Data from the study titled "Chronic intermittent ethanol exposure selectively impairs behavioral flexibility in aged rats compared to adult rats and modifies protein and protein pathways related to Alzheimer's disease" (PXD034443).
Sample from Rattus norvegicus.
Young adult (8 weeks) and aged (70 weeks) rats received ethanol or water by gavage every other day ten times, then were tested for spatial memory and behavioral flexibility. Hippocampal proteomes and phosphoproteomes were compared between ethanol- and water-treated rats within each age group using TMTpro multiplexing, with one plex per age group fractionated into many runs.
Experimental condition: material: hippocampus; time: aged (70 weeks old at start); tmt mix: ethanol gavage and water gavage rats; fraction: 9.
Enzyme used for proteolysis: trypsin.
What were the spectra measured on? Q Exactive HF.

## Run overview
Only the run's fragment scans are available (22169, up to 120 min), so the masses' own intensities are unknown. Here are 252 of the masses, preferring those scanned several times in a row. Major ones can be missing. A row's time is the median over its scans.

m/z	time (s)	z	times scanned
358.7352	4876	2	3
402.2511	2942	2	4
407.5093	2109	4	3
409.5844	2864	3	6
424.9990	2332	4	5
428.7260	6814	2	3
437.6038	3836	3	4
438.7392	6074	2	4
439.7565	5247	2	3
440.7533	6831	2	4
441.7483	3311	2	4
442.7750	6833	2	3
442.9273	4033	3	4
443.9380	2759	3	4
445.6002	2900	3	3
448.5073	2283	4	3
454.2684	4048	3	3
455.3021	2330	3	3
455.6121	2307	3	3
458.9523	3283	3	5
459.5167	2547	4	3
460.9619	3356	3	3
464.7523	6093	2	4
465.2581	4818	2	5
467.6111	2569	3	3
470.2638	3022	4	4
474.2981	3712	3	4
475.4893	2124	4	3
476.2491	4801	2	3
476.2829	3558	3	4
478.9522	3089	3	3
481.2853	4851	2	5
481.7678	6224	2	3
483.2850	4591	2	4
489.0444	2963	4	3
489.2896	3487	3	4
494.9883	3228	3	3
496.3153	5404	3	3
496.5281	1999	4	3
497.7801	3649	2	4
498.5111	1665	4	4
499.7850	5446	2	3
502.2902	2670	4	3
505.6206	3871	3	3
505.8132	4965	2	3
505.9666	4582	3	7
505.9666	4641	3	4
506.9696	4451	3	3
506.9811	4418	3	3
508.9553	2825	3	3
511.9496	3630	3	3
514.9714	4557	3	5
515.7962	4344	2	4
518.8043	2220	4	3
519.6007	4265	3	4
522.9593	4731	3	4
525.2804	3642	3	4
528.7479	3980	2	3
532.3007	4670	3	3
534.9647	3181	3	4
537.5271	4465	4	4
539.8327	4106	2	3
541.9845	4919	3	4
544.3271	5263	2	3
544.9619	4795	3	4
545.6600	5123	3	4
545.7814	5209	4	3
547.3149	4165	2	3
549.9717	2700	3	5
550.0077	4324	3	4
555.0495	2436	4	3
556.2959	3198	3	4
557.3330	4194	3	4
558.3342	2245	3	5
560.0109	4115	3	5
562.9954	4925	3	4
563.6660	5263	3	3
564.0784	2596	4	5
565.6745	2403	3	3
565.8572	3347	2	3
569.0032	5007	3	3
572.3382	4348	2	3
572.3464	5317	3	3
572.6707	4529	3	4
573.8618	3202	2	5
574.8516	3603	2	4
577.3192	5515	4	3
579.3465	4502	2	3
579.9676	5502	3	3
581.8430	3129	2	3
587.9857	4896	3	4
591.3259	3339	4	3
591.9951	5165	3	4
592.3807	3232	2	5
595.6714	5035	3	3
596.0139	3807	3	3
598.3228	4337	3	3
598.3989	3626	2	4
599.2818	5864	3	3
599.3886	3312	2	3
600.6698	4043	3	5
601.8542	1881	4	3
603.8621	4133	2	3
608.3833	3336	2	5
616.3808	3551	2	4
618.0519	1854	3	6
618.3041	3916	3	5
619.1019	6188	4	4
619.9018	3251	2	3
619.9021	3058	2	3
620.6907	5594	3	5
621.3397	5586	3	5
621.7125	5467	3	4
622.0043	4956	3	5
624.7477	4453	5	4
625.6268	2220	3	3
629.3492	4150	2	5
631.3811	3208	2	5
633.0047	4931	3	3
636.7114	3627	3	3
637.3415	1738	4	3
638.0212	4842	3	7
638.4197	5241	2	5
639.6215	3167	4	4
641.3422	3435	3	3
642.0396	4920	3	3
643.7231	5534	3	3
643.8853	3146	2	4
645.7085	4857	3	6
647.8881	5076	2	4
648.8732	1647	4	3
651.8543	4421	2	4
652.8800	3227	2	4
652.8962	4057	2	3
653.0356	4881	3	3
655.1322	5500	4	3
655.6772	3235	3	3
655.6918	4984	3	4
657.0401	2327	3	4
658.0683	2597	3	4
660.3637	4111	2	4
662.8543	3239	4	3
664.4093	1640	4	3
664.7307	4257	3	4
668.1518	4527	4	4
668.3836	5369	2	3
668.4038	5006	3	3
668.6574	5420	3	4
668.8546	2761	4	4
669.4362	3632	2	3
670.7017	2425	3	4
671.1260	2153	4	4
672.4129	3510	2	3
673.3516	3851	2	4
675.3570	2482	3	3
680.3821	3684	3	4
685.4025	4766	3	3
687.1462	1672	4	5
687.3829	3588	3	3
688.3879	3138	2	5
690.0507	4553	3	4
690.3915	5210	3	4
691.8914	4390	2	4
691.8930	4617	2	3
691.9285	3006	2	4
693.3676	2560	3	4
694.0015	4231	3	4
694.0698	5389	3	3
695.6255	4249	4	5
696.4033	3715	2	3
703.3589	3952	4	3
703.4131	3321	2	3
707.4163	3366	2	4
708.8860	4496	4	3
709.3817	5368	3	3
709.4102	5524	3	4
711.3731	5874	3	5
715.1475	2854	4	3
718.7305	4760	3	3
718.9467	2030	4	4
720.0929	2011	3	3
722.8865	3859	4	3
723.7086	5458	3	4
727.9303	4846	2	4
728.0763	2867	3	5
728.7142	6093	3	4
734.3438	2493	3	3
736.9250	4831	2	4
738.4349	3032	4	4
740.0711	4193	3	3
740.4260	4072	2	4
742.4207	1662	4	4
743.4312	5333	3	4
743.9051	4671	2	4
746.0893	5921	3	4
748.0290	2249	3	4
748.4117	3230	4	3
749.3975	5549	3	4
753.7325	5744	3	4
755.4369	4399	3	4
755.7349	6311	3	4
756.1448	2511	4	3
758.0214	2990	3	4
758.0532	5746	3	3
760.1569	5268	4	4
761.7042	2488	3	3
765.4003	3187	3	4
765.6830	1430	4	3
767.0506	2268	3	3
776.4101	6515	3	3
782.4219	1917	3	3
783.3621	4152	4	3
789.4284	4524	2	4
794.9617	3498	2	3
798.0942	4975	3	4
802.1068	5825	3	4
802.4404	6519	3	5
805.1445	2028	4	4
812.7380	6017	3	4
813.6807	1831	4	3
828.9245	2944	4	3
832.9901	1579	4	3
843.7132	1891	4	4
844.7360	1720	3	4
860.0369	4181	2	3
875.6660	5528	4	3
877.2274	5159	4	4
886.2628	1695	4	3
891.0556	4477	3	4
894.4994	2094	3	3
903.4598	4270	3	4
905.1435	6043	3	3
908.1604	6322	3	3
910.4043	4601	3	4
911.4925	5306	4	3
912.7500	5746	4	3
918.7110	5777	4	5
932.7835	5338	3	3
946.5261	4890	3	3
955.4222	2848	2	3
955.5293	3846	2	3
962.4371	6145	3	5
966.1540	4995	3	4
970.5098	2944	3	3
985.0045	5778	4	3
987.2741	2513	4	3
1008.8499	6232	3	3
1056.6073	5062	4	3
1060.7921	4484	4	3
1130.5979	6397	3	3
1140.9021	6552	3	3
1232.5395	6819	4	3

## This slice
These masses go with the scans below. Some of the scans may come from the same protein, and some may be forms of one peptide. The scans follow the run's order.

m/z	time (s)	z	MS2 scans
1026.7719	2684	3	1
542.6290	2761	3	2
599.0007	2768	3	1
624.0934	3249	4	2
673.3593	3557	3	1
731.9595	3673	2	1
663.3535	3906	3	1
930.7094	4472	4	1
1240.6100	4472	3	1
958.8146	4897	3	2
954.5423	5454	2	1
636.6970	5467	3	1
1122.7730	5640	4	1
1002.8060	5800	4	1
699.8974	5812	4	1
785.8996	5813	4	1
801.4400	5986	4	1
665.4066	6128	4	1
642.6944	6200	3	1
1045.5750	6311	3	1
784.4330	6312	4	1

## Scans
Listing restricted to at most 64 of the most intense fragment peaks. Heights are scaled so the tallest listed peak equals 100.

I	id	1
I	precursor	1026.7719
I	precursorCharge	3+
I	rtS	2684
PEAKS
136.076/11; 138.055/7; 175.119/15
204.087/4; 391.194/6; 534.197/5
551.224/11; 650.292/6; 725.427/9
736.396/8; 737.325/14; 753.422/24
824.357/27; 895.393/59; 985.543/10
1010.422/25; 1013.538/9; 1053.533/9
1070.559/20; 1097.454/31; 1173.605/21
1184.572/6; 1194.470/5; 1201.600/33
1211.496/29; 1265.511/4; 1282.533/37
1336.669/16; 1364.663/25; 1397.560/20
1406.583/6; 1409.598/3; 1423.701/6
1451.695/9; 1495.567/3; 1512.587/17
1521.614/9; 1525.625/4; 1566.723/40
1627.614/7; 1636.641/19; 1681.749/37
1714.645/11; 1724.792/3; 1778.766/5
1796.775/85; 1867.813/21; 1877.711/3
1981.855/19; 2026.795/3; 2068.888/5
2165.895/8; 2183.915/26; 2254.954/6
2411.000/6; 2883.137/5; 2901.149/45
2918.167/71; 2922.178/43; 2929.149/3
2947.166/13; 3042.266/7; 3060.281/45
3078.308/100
What each peak is:
136.076 → imm Y
175.119 → y1
391.194 → y3
534.197 → y4-NH3
551.224 → y4
650.292 → y5
725.427 → a3
736.396 → b3-NH3
737.325 → y6
753.422 → b3
824.357 → y7
895.393 → y8
985.543 → a5
1010.422 → y9
1013.538 → b5
1053.533 → b6-NH3
1070.559 → b6
1097.454 → y10
1173.605 → a7
1184.572 → b7-NH3
1194.470 → y11-NH3
1201.600 → b7
1211.496 → y11
1265.511 → y12-NH3
1282.533 → y12
1336.669 → a8
1364.663 → b8
1397.560 → y13
1423.701 → a9
1451.695 → b9
1495.567 → y14-NH3
1512.587 → y14
1566.723 → b10
1627.614 → y15
1681.749 → b11
1714.645 → y16
1778.766 → b12-H2O
1796.775 → b12
1867.813 → b13
1877.711 → y17
1981.855 → b14
2068.888 → b15
2165.895 → b16-H2O
2183.915 → b16
2254.954 → b17
2411.000 → b19-H2O
3078.308 → parent
Shortlist:
* [TMTpro]-RYEPYGMYSDDDANSDASSVC[Carbamidomethyl]SER (firm, 99%)

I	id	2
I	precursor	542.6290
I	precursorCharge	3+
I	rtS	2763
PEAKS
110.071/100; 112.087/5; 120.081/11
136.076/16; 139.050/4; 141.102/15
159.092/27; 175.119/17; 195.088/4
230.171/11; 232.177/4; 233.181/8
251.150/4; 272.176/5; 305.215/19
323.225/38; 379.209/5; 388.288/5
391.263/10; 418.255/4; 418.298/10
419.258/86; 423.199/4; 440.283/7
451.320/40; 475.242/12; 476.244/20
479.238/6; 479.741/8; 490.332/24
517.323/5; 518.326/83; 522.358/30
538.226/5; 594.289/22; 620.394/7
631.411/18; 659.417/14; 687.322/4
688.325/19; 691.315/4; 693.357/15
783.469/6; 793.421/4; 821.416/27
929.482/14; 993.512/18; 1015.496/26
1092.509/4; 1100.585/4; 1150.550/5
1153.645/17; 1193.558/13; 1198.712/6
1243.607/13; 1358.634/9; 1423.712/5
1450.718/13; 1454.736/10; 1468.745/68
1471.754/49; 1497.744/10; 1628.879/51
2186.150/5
What each peak is: nothing assigned
Shortlist: no peptide assigned

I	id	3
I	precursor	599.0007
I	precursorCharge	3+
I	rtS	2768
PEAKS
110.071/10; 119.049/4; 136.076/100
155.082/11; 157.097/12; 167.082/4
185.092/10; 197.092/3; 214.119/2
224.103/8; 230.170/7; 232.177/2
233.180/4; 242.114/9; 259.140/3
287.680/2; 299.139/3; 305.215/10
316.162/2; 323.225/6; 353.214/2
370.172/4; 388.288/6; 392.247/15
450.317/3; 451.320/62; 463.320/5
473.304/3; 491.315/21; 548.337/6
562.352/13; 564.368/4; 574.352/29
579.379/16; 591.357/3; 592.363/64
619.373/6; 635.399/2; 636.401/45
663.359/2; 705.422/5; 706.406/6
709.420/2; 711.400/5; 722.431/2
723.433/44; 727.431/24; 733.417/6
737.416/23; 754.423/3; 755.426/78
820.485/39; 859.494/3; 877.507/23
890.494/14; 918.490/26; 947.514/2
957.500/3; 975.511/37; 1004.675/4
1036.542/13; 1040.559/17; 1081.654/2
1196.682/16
What each peak is:
136.076 → imm Y
155.082 → GP internal
157.097 → PS-CO internal
167.082 → PS-H2O internal
185.092 → PS internal
224.103 → GPS-H2O internal
242.114 → GPS internal
305.215 → cleaved tag
353.214 → y4-H2O 2+
370.172 → PSGQ internal
392.247 → b1
451.320 → y1
463.320 → a2
473.304 → b2-H2O
491.315 → b2
562.352 → y2-NH3
564.368 → a3
574.352 → b3-H2O
579.379 → y2
592.363 → b3
619.373 → y3-NH3
636.401 → y3
705.422 → y4-H2O
706.406 → y4-NH3
723.433 → y4
727.431 → a4
737.416 → b4-H2O
755.426 → b4
820.485 → y5
859.494 → y6-H2O
877.507 → y6
890.494 → a5
918.490 → b5
947.514 → a6
957.500 → b6-H2O
975.511 → b6
Shortlist:
* [TMTpro]-SVTYYGPSGQK[TMTpro] (firm, 99%)

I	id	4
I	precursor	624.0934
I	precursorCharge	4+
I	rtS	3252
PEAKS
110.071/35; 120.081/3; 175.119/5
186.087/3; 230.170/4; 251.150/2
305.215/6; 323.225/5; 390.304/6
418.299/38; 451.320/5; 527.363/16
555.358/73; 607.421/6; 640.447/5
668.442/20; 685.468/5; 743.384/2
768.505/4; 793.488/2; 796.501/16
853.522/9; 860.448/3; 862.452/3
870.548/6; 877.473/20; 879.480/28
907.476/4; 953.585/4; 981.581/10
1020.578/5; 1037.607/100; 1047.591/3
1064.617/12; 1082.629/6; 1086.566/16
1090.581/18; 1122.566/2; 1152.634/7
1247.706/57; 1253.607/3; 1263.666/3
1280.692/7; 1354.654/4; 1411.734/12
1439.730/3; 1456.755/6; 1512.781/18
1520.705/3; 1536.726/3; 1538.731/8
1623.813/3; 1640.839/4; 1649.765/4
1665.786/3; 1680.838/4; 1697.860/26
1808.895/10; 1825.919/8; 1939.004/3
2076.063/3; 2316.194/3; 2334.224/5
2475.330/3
What each peak is:
110.071 → imm H
120.081 → imm F
175.119 → y1
186.087 → QG internal
251.150 → HL internal
305.215 → cleaved tag
390.304 → a1
418.299 → b1
527.363 → a2
555.358 → b2
607.421 → y2
640.447 → a3
668.442 → b3
768.505 → a4
793.488 → y4
796.501 → b4
853.522 → b5
953.585 → a6
981.581 → b6
1020.578 → y6-NH3
1037.607 → y6
1064.617 → b7-H2O
1082.629 → b7
1152.634 → y7
1263.666 → y8-NH3
1280.692 → y8
1411.734 → y9
1439.730 → b10-NH3
1456.755 → b10
1512.781 → y10
1623.813 → y11-NH3
1640.839 → y11
1680.838 → y12-NH3
1697.860 → y12
1808.895 → y13-NH3
1825.919 → y13
1939.004 → y14
2076.063 → y15
Shortlist:
* [TMTpro]-LHLQGQTMQDPFGEK[TMTpro]R (firm, 99%)

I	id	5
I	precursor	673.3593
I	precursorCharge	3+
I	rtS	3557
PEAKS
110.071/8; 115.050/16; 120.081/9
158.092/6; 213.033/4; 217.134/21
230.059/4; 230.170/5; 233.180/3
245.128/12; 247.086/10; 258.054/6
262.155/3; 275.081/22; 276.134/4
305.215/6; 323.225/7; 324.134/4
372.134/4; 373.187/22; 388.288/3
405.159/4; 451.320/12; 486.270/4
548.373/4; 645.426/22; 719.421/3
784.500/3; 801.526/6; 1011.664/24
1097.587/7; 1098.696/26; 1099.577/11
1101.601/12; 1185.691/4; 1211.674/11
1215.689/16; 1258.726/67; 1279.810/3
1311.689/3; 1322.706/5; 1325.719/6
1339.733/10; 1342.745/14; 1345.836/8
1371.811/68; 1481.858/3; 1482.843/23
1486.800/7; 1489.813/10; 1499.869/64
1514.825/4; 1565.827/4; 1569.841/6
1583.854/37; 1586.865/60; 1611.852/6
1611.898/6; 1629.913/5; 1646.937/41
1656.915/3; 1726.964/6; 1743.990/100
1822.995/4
What each peak is:
120.081 → imm F
217.134 → PF-CO internal
245.128 → PF internal
247.086 → a2
258.054 → b2-NH3
275.081 → b2
276.134 → FQ internal
305.215 → cleaved tag
372.134 → b3
373.187 → PFQ internal
405.159 → C[Carbamidomethyl]PF internal
451.320 → y1
486.270 → PFQL internal
548.373 → y2
645.426 → y3
784.500 → y4-NH3
801.526 → y4
1011.664 → y6
1098.696 → y7
1258.726 → y8
1371.811 → y9
1481.858 → y10-H2O
1482.843 → y10-NH3
1499.869 → y10
1629.913 → y11-NH3
1646.937 → y11
1726.964 → y12-NH3
1743.990 → y12
Shortlist:
* NC[Carbamidomethyl]PFQLC[Carbamidomethyl]SPIRPPK[TMTpro] (firm, 99%)

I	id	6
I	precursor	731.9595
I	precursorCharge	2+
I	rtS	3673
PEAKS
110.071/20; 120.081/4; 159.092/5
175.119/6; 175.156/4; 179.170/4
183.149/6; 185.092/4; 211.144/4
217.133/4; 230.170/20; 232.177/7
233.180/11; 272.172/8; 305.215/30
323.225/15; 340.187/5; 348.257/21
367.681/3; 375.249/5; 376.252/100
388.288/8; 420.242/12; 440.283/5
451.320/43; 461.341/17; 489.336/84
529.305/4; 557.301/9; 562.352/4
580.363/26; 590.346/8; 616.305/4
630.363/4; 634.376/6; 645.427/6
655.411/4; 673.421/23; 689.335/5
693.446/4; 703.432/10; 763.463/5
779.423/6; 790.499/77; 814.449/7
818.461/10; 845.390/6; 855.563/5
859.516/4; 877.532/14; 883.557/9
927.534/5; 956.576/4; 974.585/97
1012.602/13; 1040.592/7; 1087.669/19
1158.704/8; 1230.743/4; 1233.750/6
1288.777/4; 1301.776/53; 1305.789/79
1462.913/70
What each peak is:
183.149 → LP-CO internal
185.092 → PS internal
211.144 → LP internal
305.215 → cleaved tag
340.187 → PIE internal
348.257 → a1
376.252 → b1
451.320 → y1
461.341 → a2
489.336 → b2
562.352 → y2-H2O
580.363 → y2
645.427 → a4
655.411 → b4-H2O
673.421 → b4
693.446 → y3
790.499 → y4
855.563 → a6
859.516 → y5-H2O
877.532 → y5
883.557 → b6
956.576 → y6-H2O
974.585 → y6
1012.602 → b7
1087.669 → y7
1462.913 → parent
Shortlist:
* [TMTpro]-ALPSPIEK[TMTpro] (firm, 99%)

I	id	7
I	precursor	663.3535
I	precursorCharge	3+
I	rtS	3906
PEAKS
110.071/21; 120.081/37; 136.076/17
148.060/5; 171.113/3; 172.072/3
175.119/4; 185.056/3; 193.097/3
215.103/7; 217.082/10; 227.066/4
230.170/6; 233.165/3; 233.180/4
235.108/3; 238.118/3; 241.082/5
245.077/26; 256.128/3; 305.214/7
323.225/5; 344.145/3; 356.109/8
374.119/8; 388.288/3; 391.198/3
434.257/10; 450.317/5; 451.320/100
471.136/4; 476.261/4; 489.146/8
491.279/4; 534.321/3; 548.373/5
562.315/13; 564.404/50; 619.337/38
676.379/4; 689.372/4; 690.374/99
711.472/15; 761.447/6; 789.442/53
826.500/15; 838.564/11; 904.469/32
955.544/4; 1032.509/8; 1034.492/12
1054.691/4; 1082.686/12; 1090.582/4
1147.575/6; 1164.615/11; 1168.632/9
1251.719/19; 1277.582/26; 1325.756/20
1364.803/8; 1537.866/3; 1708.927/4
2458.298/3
What each peak is:
120.081 → imm F
171.113 → AV internal
215.103 → VD internal
217.082 → DE-CO internal
227.066 → DE-H2O internal
245.077 → DE internal
305.214 → cleaved tag
344.145 → VDE internal
356.109 → DEE-H2O internal
374.119 → DEE internal
434.257 → b1
451.320 → y1
489.146 → DEED internal
491.279 → b2
534.321 → a3
562.315 → b3
564.404 → y2
619.337 → b4
690.374 → b5
711.472 → y3
761.447 → a6
789.442 → b6
826.500 → y4
904.469 → b7
955.544 → y5
1277.582 → b10
Shortlist:
* [TMTpro]-EGAGAVDEEDFIK[TMTpro] (firm, 99%)

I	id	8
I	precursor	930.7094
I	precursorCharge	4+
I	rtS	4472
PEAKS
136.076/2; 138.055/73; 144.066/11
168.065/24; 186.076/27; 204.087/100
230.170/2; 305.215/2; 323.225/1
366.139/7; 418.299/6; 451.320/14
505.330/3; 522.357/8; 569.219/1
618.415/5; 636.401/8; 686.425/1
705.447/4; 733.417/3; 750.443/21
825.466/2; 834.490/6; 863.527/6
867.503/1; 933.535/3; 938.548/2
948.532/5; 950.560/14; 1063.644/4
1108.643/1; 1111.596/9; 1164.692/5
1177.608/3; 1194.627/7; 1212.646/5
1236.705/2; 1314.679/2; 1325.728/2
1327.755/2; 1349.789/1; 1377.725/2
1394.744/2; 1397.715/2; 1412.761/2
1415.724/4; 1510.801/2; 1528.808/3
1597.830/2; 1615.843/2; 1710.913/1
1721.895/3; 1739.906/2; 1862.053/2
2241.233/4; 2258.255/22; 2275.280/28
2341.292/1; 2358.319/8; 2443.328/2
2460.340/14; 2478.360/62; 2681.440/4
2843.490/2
What each peak is:
136.076 → imm Y
138.055 → oxonium HexNAc fragment
144.066 → oxonium HexNAc fragment
168.065 → oxonium HexNAc-2H2O
186.076 → oxonium HexNAc-H2O
204.087 → oxonium HexNAc
305.215 → cleaved tag
366.139 → oxonium HexHexNAc
418.299 → b1
451.320 → y1
505.330 → b2
522.357 → y2
618.415 → b3
636.401 → y3
705.447 → b4
733.417 → y4-NH3
750.443 → y4
834.490 → b5
863.527 → y5
933.535 → y6-NH3
948.532 → b6
950.560 → y6
1063.644 → y7
1111.596 → b7
1164.692 → y8
1194.627 → b8-H2O
1212.646 → b8
1325.728 → b9
1327.755 → y9
1394.744 → b10-H2O
1412.761 → b10
2275.280 → Y0
2478.360 → Y1
2681.440 → Y2
2843.490 → Y3
Shortlist:
* [TMTpro]-LSLSENYTLSINNAK[TMTpro] plus an N-glycan near 1445 Da; its composition is open (good, 90%)

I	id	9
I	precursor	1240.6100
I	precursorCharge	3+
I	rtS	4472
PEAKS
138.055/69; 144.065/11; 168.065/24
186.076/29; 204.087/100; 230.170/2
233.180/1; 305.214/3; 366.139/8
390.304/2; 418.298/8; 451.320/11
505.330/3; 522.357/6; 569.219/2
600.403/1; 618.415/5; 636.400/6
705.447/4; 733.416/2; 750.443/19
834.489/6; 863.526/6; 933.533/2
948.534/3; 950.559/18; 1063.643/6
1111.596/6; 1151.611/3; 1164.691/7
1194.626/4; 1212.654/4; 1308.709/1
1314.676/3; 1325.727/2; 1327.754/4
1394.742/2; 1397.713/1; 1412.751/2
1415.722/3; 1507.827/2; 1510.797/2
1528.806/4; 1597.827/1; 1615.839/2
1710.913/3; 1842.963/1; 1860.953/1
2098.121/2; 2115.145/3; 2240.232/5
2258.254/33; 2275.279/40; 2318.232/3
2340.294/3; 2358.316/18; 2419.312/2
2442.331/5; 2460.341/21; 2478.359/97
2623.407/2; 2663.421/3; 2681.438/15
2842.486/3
What each peak is:
138.055 → oxonium HexNAc fragment
144.065 → oxonium HexNAc fragment
168.065 → oxonium HexNAc-2H2O
186.076 → oxonium HexNAc-H2O
204.087 → oxonium HexNAc
305.214 → cleaved tag
366.139 → oxonium HexHexNAc
390.304 → a1
418.298 → b1
451.320 → y1
505.330 → b2
522.357 → y2
600.403 → b3-H2O
618.415 → b3
636.400 → y3
705.447 → b4
733.416 → y4-NH3
750.443 → y4
834.489 → b5
863.526 → y5
933.533 → y6-NH3
948.534 → b6
950.559 → y6
1063.643 → y7
1111.596 → b7
1164.691 → y8
1194.626 → b8-H2O
1212.654 → b8
1308.709 → b9-NH3
1325.727 → b9
1327.754 → y9
1394.742 → b10-H2O
1412.751 → b10
1507.827 → b11-H2O
2275.279 → Y0
2478.359 → Y1
2681.438 → Y2
Shortlist:
* [TMTpro]-LSLSENYTLSINNAK[TMTpro] plus an N-glycan near 1445 Da; its composition is open (good, 90%)

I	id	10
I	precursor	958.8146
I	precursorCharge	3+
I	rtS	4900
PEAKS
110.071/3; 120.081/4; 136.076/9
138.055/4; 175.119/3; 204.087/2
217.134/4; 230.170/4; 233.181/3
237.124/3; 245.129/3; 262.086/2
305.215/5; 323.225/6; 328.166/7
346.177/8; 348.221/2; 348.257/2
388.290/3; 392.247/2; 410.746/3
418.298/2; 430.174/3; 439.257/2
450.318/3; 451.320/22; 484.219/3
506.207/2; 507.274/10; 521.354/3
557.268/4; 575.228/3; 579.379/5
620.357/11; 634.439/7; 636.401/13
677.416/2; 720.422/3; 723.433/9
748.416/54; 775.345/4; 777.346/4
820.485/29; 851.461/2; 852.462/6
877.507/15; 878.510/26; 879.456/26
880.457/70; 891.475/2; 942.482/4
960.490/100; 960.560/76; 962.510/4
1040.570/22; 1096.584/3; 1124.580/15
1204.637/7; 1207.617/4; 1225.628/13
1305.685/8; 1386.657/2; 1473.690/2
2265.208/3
Relative to scan 3, this peptide measures about 1079.44 Da heavier. Recurring here: that scan's b1, y1, y2, y3, y4, y5 and y6.
What each peak is:
120.081 → imm F
136.076 → imm Y
305.215 → cleaved tag
328.166 → PFT-H2O internal
346.177 → PFT internal
392.247 → b1
410.746 → y5 2+
439.257 → y6 2+
451.320 → y1
506.207 → PFTC[Carbamidomethyl] internal
507.274 → b2
579.379 → y2
620.357 → b3
636.401 → y3
720.422 → a4
723.433 → y4
748.416 → b4
820.485 → y5
851.461 → a5
877.507 → y6
879.456 → b5
1040.570 → y7
Shortlist:
* [TMTpro]-SDIQMPFTC[Carbamidomethyl]SVTYYGPSGQK[TMTpro] (firm, 99%)

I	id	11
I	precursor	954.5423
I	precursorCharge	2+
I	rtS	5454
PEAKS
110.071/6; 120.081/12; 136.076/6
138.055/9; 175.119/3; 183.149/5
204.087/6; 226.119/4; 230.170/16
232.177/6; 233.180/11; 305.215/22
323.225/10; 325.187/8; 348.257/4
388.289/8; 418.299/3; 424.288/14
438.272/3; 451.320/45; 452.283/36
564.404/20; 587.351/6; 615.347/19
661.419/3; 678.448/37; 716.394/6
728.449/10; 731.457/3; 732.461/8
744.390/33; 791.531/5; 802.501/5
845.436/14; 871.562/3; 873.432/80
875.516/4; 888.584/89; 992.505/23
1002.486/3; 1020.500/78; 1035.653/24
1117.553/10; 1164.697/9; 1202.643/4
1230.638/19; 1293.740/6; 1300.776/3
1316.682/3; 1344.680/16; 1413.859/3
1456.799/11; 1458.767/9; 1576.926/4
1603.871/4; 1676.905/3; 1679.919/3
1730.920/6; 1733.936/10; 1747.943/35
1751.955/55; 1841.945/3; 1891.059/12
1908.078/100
What each peak is:
120.081 → imm F
136.076 → imm Y
305.215 → cleaved tag
325.187 → PIN internal
424.288 → a1
438.272 → PINL internal
451.320 → y1
452.283 → b1
564.404 → y2
587.351 → a2
615.347 → b2
661.419 → y3-NH3
678.448 → y3
716.394 → a3
744.390 → b3
791.531 → y4
845.436 → a4
871.562 → y5-NH3
873.432 → b4
888.584 → y5
992.505 → a5
1002.486 → b5-H2O
1020.500 → b5
1035.653 → y6
1117.553 → b6
1164.697 → y7
1202.643 → a7
1230.638 → b7
1293.740 → y8
1316.682 → a8
1344.680 → b8
1456.799 → y9
1908.078 → parent
Shortlist:
* [TMTpro]-FYEEFPINLK[TMTpro] (firm, 99%)

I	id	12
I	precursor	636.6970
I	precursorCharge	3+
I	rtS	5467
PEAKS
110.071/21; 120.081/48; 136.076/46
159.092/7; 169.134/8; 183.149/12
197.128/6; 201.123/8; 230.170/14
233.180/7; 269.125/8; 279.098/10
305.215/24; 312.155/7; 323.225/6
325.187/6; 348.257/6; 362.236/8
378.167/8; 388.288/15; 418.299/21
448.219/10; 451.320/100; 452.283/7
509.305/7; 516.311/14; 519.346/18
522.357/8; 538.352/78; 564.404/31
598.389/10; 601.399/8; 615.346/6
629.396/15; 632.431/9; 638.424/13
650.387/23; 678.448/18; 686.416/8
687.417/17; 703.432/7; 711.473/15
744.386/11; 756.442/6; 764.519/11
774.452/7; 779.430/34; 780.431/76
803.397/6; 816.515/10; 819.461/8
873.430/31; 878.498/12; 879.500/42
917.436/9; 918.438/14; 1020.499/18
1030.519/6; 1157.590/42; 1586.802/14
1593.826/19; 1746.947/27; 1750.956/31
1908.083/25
The same neutral mass as scan 11, in a different charge state and at about the same time. Recurring here: scan 11's b1, b2, b3, b4, b5, y1, y2 and y3.
What each peak is:
120.081 → imm F
136.076 → imm Y
305.215 → cleaved tag
325.187 → PIN internal
451.320 → y1
452.283 → b1
564.404 → y2
615.346 → b2
678.448 → y3
744.386 → b3
873.430 → b4
1020.499 → b5
1908.083 → parent
Shortlist:
* [TMTpro]-FYEEFPINLK[TMTpro] (firm, 99%)

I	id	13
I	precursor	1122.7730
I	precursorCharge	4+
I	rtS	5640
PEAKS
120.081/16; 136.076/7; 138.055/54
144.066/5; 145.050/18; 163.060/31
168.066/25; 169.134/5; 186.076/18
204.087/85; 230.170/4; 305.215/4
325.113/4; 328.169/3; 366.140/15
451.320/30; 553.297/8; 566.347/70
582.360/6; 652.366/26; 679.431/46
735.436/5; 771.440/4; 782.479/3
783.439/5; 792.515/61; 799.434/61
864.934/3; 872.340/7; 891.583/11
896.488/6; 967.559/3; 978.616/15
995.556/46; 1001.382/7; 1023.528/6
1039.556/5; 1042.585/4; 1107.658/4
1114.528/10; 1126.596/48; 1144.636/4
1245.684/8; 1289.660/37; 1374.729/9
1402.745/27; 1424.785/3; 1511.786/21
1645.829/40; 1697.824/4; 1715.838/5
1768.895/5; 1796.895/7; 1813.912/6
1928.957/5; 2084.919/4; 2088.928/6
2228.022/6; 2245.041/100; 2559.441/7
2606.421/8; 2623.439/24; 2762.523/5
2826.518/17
What each peak is:
120.081 → imm F
136.076 → imm Y
138.055 → oxonium HexNAc fragment
144.066 → oxonium HexNAc fragment
168.066 → oxonium HexNAc-2H2O
186.076 → oxonium HexNAc-H2O
204.087 → oxonium HexNAc
305.215 → cleaved tag
328.169 → PVM internal
366.140 → oxonium HexHexNAc
451.320 → y1
553.297 → b2
566.347 → y2
652.366 → b3
679.431 → y3
735.436 → b4-CH4SO
771.440 → a4
792.515 → y4
799.434 → b4
891.583 → y5
896.488 → b5
967.559 → a6
978.616 → y6
995.556 → b6
1107.658 → y7
1126.596 → b7
1289.660 → b8
1402.745 → b9
1645.829 → b11
1715.838 → b12-NH3
1813.912 → b13-H2O
2623.439 → Y0
2826.518 → Y1
Shortlist:
* [TMTpro]-TM[Oxidation]VFPVMYLN[Glycan:HexNAc2Hex9]ESVLIDK[TMTpro] (good, 90%)

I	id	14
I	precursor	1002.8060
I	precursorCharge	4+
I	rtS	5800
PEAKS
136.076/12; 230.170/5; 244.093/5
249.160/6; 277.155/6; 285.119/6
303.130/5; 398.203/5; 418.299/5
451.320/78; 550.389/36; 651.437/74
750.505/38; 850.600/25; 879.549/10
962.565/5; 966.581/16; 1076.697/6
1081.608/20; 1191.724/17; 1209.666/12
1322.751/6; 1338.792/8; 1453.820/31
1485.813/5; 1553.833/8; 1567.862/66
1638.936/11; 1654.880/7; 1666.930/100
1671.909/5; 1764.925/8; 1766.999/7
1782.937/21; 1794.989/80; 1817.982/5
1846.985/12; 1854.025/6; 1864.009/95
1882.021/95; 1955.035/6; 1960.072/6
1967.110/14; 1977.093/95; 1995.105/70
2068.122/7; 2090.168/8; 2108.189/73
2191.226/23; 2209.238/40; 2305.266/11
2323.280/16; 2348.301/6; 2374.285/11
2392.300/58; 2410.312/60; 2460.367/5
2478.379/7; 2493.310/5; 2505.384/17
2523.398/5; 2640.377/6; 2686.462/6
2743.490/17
What each peak is:
136.076 → imm Y
244.093 → QD internal
249.160 → IY-CO internal
277.155 → IY internal
285.119 → TNS-H2O internal
303.130 → TNS internal
418.299 → b1
451.320 → y1
550.389 → y2
651.437 → y3
750.505 → y4
850.600 → b2
879.549 → y5
966.581 → y6
1076.697 → b4
1081.608 → y7
1191.724 → b5
1209.666 → y8
1322.751 → y9
1338.792 → b6
1453.820 → b7
1485.813 → y10
1567.862 → b8
1638.936 → a9
1666.930 → b9
1766.999 → a10
1782.937 → y13-NH3
1794.989 → b10
1854.025 → a11
1864.009 → b11-H2O
1882.021 → b11
1967.110 → a12
1977.093 → b12-H2O
1995.105 → b12
2090.168 → b13-H2O
2108.189 → b13
2191.226 → b14-H2O
2209.238 → b14
2305.266 → b15-H2O
2323.280 → b15
2392.300 → b16-H2O
2410.312 → b16
2505.384 → b17-H2O
2523.398 → b17
2686.462 → b18
Shortlist:
* [TMTpro]-LK[TMTpro]PEDFDNVQSLLTNSIYLQDSEVTVK[TMTpro] (firm, 99%)

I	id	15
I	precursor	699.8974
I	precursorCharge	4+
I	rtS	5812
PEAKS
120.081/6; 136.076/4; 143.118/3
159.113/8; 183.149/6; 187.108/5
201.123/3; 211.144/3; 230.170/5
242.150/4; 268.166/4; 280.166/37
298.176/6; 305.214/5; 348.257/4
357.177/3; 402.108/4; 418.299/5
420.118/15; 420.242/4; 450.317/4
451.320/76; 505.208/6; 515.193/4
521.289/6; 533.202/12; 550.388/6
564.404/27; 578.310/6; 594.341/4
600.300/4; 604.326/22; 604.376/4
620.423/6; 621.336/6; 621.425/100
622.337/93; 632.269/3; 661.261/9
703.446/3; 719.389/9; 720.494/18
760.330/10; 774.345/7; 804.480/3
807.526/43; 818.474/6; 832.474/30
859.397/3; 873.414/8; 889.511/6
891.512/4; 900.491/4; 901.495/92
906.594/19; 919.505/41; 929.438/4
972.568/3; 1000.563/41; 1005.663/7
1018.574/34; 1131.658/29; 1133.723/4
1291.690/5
What each peak is:
159.113 → SV-CO internal
183.149 → PL-CO internal
187.108 → SV internal
201.123 → LS internal
211.144 → PL internal
242.150 → IQ internal
280.166 → PLS-H2O internal
298.176 → PLS internal
305.214 → cleaved tag
357.177 → DIQ internal
420.118 → C[Carbamidomethyl]GSD internal
420.242 → b1
451.320 → y1
521.289 → b2
564.404 → y2
594.341 → a3
604.326 → b3-H2O
621.425 → y3
622.337 → b3
719.389 → b4
720.494 → y4
804.480 → a5
807.526 → y5
832.474 → b5
891.512 → a6
901.495 → b6-H2O
906.594 → y6
919.505 → b6
1000.563 → b7-H2O
1005.663 → y7
1018.574 → b7
1131.658 → b8
1133.723 → y8
1291.690 → b9
Shortlist:
* [TMTpro]-DTTPLSVLC[Carbamidomethyl]GSDIQVVSVGIK[TMTpro] (firm, 99%)

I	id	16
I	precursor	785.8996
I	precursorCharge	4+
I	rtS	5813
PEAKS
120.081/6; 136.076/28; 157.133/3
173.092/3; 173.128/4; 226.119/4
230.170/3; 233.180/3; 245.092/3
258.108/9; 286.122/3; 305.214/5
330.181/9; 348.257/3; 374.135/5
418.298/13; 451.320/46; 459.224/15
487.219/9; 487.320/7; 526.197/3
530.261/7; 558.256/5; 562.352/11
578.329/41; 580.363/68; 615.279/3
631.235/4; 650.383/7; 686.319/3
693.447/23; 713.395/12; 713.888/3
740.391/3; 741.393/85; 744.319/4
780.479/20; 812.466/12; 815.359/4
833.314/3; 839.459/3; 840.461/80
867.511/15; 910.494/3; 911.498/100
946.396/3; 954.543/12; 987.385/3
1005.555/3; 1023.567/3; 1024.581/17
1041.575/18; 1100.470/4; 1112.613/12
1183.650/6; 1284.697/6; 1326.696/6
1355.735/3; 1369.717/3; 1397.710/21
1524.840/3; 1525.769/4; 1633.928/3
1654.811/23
What each peak is:
120.081 → imm F
136.076 → imm Y
173.092 → AT internal
245.092 → D[Dehydrated]F internal
258.108 → EQ internal
305.214 → cleaved tag
374.135 → D[Dehydrated]FE internal
418.298 → b1
451.320 → y1
487.219 → LD[Dehydrated]FE internal
562.352 → y2-H2O
578.329 → b2
580.363 → y2
693.447 → y3
713.395 → a3
741.393 → b3
780.479 → y4
812.466 → a4
840.461 → b4
867.511 → y5
911.498 → b5
954.543 → y6
1023.567 → y7-H2O
1024.581 → b6
1041.575 → y7
1112.613 → y8
1183.650 → y9
1284.697 → y10
1355.735 → y11
1369.717 → a9
1397.710 → b9
1525.769 → b10
1654.811 → b11
Shortlist:
* [TMTpro]-LC[Carbamidomethyl]YVALD[Dehydrated]FEQEMATAASSSSLEK[TMTpro] (tentative, 55%)
* [TMTpro]-LC[Carbamidomethyl]YVALDFE[Dehydrated]QEMATAASSSSLEK[TMTpro] (speculative, 35%)

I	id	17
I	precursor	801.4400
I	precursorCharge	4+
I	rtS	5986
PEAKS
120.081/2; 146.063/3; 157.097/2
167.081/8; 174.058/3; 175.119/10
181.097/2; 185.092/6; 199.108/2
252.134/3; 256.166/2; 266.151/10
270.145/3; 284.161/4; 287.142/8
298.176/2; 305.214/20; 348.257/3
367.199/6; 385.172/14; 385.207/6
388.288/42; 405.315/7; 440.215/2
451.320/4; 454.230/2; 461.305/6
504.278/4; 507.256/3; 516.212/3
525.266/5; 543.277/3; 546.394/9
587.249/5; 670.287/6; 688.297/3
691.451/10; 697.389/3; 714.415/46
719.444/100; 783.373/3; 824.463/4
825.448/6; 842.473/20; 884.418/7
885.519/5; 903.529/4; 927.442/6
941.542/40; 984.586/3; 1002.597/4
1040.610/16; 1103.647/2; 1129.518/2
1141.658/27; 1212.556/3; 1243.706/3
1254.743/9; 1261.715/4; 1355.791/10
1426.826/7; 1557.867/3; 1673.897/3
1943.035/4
What each peak is:
146.063 → a1
157.097 → PS-CO internal
167.081 → PS-H2O internal
174.058 → b1
175.119 → y1
181.097 → PT-H2O internal
185.092 → PS internal
199.108 → PT internal
252.134 → APT-H2O internal
266.151 → PSV-H2O internal
270.145 → APT internal
284.161 → PSV internal
287.142 → b2
305.214 → cleaved tag
385.172 → PTAD internal
385.207 → PSVT internal
504.278 → y4
516.212 → PTADM internal
543.277 → PSVTSA internal
546.394 → LK[TMTpro] internal
587.249 → PTADMA internal
691.451 → a3
697.389 → y6-NH3
714.415 → y6
719.444 → b3
824.463 → y7-H2O
825.448 → y7-NH3
842.473 → y7
885.519 → b5-H2O
903.529 → b5
941.542 → y8
984.586 → b6-H2O
1002.597 → b6
1040.610 → y9
1103.647 → b7
1141.658 → y10
1243.706 → b9-H2O
1254.743 → y11
1261.715 → b9
1355.791 → y12
1426.826 → y13
1557.867 → y14
Shortlist:
* [Acetyl]-MLK[TMTpro]PSVTSAPTADMATLTVVQPLTLDR (firm, 99%)

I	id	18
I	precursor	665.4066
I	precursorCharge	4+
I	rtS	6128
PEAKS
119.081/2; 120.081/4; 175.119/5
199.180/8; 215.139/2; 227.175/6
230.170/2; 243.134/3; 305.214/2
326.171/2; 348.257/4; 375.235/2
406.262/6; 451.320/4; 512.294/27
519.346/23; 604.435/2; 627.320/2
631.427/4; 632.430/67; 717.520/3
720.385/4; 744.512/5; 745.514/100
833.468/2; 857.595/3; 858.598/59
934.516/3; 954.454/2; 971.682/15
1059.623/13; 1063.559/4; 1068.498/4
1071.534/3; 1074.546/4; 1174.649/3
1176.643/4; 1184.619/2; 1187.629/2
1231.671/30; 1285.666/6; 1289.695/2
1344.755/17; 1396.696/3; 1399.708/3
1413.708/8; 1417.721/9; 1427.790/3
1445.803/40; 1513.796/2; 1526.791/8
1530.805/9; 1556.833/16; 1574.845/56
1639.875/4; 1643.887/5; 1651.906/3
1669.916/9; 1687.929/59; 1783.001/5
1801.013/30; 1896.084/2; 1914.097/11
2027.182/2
What each peak is:
175.119 → y1
199.180 → IL-CO internal
215.139 → TL internal
227.175 → IL internal
243.134 → LE internal
305.214 → cleaved tag
375.235 → y3
406.262 → b1
512.294 → y4
519.346 → b2
604.435 → a3
627.320 → y5
632.430 → b3
717.520 → a4
720.385 → GDK[TMTpro]D internal
745.514 → b4
858.598 → b5
971.682 → b6
1059.623 → y6
1174.649 → y7
1231.671 → y8
1344.755 → y9
1427.790 → y10-H2O
1445.803 → y10
1556.833 → y11-H2O
1574.845 → y11
1669.916 → y12-H2O
1687.929 → y12
1783.001 → y13-H2O
1801.013 → y13
1896.084 → y14-H2O
1914.097 → y14
2027.182 → y15
Shortlist:
* [TMTpro]-TILLLLLETLGDK[TMTpro]DHSIR (firm, 99%)

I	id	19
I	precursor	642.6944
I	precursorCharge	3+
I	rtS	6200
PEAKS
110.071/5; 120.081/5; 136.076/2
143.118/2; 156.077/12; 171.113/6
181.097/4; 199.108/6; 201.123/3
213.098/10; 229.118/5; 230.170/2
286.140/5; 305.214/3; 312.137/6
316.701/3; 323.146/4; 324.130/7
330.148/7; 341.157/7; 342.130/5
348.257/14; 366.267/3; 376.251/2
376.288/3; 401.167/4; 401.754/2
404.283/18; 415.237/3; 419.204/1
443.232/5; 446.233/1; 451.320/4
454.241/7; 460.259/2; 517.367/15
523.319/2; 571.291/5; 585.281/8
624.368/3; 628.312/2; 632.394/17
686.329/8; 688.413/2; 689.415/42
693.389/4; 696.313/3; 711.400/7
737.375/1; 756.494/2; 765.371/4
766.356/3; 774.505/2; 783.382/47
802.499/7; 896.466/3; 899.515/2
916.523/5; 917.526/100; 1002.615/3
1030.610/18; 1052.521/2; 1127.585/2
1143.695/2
What each peak is:
110.071 → imm H
143.118 → GL-CO internal
156.077 → y1
171.113 → GL internal
181.097 → PT-H2O internal
199.108 → PT internal
201.123 → ID-CO internal
213.098 → y2
229.118 → ID internal
286.140 → IDG internal
305.214 → cleaved tag
312.137 → PTM-H2O internal
323.146 → y3-H2O
324.130 → y3-NH3
330.148 → PTM internal
341.157 → y3
376.288 → a1
401.167 → DGLD internal
404.283 → b1
443.232 → LPTM internal
454.241 → y4
517.367 → b2
571.291 → PTMLQ internal
585.281 → y5
628.312 → PTMLQG internal
632.394 → b3
686.329 → y6
689.415 → b4
765.371 → y7-H2O
766.356 → y7-NH3
774.505 → a5
783.382 → y7
802.499 → b5
896.466 → y8
899.515 → b6-H2O
917.526 → b6
1002.615 → a7
1030.610 → b7
1143.695 → b8
Shortlist:
* [TMTpro]-VIDGLDLLPTMLQGH (firm, 99%)

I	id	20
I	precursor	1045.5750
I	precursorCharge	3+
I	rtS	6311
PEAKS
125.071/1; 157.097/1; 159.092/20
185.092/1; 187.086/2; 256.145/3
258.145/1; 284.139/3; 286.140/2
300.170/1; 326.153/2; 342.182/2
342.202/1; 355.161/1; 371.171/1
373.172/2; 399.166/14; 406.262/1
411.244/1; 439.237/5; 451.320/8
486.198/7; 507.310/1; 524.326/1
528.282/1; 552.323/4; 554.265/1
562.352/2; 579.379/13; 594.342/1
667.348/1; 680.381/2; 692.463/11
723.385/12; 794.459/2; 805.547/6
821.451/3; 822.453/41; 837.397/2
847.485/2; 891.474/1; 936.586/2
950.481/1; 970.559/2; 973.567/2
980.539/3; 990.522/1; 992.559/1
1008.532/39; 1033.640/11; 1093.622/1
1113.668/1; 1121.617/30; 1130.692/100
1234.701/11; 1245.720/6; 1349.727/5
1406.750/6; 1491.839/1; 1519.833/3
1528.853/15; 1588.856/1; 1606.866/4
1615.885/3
What each peak is:
157.097 → SP-CO internal
159.092 → imm W
185.092 → SP internal
256.145 → PW-CO internal
258.145 → GLS internal
284.139 → PW internal
286.140 → IDG internal
300.170 → WL internal
326.153 → PPM internal
342.182 → PML internal
342.202 → LID internal
371.171 → SPW internal
373.172 → DGLS internal
399.166 → PWD internal
406.262 → b1
439.237 → PPML internal
451.320 → y1
486.198 → SPWD internal
507.310 → b2
528.282 → EVWL internal
552.323 → PPMLI internal
562.352 → y2-NH3
579.379 → y2
594.342 → b3
680.381 → PPMLIQ internal
692.463 → y3
723.385 → b4
794.459 → a5
805.547 → y4
822.453 → b5
936.586 → y5
980.539 → a6
990.522 → b6-H2O
1008.532 → b6
1033.640 → y6
1093.622 → a7
1113.668 → y7-NH3
1121.617 → b7
1130.692 → y7
1234.701 → b8
1245.720 → y8
1349.727 → b9
1406.750 → b10
1491.839 → a11
1519.833 → b11
1528.853 → y10
1588.856 → b12-H2O
1606.866 → b12
1615.885 → y11
Shortlist:
* [TMTpro]-TTSEVWLIDGLSPWDPPMLIQK[TMTpro] (firm, 99%)

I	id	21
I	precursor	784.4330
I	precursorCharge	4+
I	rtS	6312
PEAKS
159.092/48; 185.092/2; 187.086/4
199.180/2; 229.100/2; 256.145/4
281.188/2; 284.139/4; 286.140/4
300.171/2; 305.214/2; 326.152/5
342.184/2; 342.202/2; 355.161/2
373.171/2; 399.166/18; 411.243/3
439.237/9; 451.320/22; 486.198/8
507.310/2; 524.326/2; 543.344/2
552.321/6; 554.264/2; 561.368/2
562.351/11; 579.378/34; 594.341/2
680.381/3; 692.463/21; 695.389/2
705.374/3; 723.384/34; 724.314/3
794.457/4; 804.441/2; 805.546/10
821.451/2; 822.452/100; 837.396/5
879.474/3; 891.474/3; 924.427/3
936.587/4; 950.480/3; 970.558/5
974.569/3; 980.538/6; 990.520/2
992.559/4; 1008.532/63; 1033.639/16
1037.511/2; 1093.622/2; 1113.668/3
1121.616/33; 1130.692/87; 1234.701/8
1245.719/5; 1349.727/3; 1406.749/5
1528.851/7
The same neutral mass as scan 20, at another charge and at about the same time. The peaks in common include scan 20's y2, y3, y4, y5, y6, y7, y8 and y10.
What each peak is:
159.092 → imm W
185.092 → SP internal
229.100 → PM internal
256.145 → PW-CO internal
284.139 → PW internal
286.140 → IDG internal
300.171 → WL internal
305.214 → cleaved tag
326.152 → PPM internal
342.184 → PML internal
342.202 → LID internal
373.171 → DGLS internal
399.166 → PWD internal
439.237 → PPML internal
451.320 → y1
486.198 → SPWD internal
507.310 → b2
552.321 → PPMLI internal
561.368 → y2-H2O
562.351 → y2-NH3
579.378 → y2
594.341 → b3
680.381 → PPMLIQ internal
692.463 → y3
695.389 → a4
705.374 → b4-H2O
723.384 → b4
724.314 → PWDPPM internal
794.457 → a5
804.441 → b5-H2O
805.546 → y4
822.452 → b5
936.587 → y5
980.538 → a6
990.520 → b6-H2O
1008.532 → b6
1033.639 → y6
1093.622 → a7
1113.668 → y7-NH3
1121.616 → b7
1130.692 → y7
1234.701 → b8
1245.719 → y8
1349.727 → b9
1406.749 → b10
1528.851 → y10
Shortlist:
* [TMTpro]-TTSEVWLIDGLSPWDPPMLIQK[TMTpro] (firm, 99%)

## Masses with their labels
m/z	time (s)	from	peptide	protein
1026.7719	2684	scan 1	[TMTpro]-RYEPYGMYSDDDANSDASSVC[Carbamidomethyl]SER	Clasp1
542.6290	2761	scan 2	unlabelled	-
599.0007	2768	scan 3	[TMTpro]-SVTYYGPSGQK[TMTpro]	Alcam
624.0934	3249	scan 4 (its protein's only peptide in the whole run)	[TMTpro]-LHLQGQTMQDPFGEK[TMTpro]R	Ube2z (rests on one peptide)
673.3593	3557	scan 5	NC[Carbamidomethyl]PFQLC[Carbamidomethyl]SPIRPPK[TMTpro]	Prepl
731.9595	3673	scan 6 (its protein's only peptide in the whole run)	[TMTpro]-ALPSPIEK[TMTpro]	Igh-1a (rests on one peptide)
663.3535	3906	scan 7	[TMTpro]-EGAGAVDEEDFIK[TMTpro]	Clasp1
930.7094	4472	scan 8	[TMTpro]-LSLSENYTLSINNAK[TMTpro], glycosylated (about 1445 Da of glycan, composition uncertain)	Alcam
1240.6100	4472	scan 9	[TMTpro]-LSLSENYTLSINNAK[TMTpro] with an N-glycan of about 1445 Da, composition not settled	Alcam
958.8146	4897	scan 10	[TMTpro]-SDIQMPFTC[Carbamidomethyl]SVTYYGPSGQK[TMTpro]	Alcam
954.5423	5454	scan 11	[TMTpro]-FYEEFPINLK[TMTpro]	Galns
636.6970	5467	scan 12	[TMTpro]-FYEEFPINLK[TMTpro]	Galns
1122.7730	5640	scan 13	[TMTpro]-TM[Oxidation]VFPVMYLN[Glycan:HexNAc2Hex9]ESVLIDK[TMTpro]	Scarb2
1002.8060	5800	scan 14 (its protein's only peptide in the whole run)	[TMTpro]-LK[TMTpro]PEDFDNVQSLLTNSIYLQDSEVTVK[TMTpro]	Mpped2 (rests on one peptide)
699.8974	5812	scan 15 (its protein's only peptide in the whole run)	[TMTpro]-DTTPLSVLC[Carbamidomethyl]GSDIQVVSVGIK[TMTpro]	Col6a1 (rests on one peptide)
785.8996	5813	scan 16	[TMTpro]-LC[Carbamidomethyl]YVALD[Dehydrated]FEQEMATAASSSSLEK[TMTpro] (site uncertain)	Actg1 (or a close relative)
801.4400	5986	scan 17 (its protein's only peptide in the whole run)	[Acetyl]-MLK[TMTpro]PSVTSAPTADMATLTVVQPLTLDR	Lin7a (rests on one peptide)
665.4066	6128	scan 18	[TMTpro]-TILLLLLETLGDK[TMTpro]DHSIR	Clasp1
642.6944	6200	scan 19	[TMTpro]-VIDGLDLLPTMLQGH	Galns
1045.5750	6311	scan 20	[TMTpro]-TTSEVWLIDGLSPWDPPMLIQK[TMTpro]	Prepl
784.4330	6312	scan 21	[TMTpro]-TTSEVWLIDGLSPWDPPMLIQK[TMTpro]	Prepl

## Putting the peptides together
- Scans 1, 7 and 18: 3 peptides of Cytoplasmic linker associated protein 1 (Clasp1, F1LNQ9). These scans cover residues 292-304, 832-855 and 1386-1403 of its 1578 residues.
- Scans 3, 8, 9 and 10: 3 peptides of CD166 antigen (Alcam, O35112). These scans cover residues 90-104 and 212-231 of its 583 residues.
- Scans 5, 20 and 21: 2 peptides of Prolyl endopeptidase-like (Prepl, Q5HZA6). These scans cover residues 272-293 and 402-415 of its 726 residues.
- Scans 11, 12 and 19: 2 peptides of N-acetylgalactosamine-6-sulfatase (Galns, Q32KJ6). These scans cover residues 191-200 and 364-378 of its 524 residues.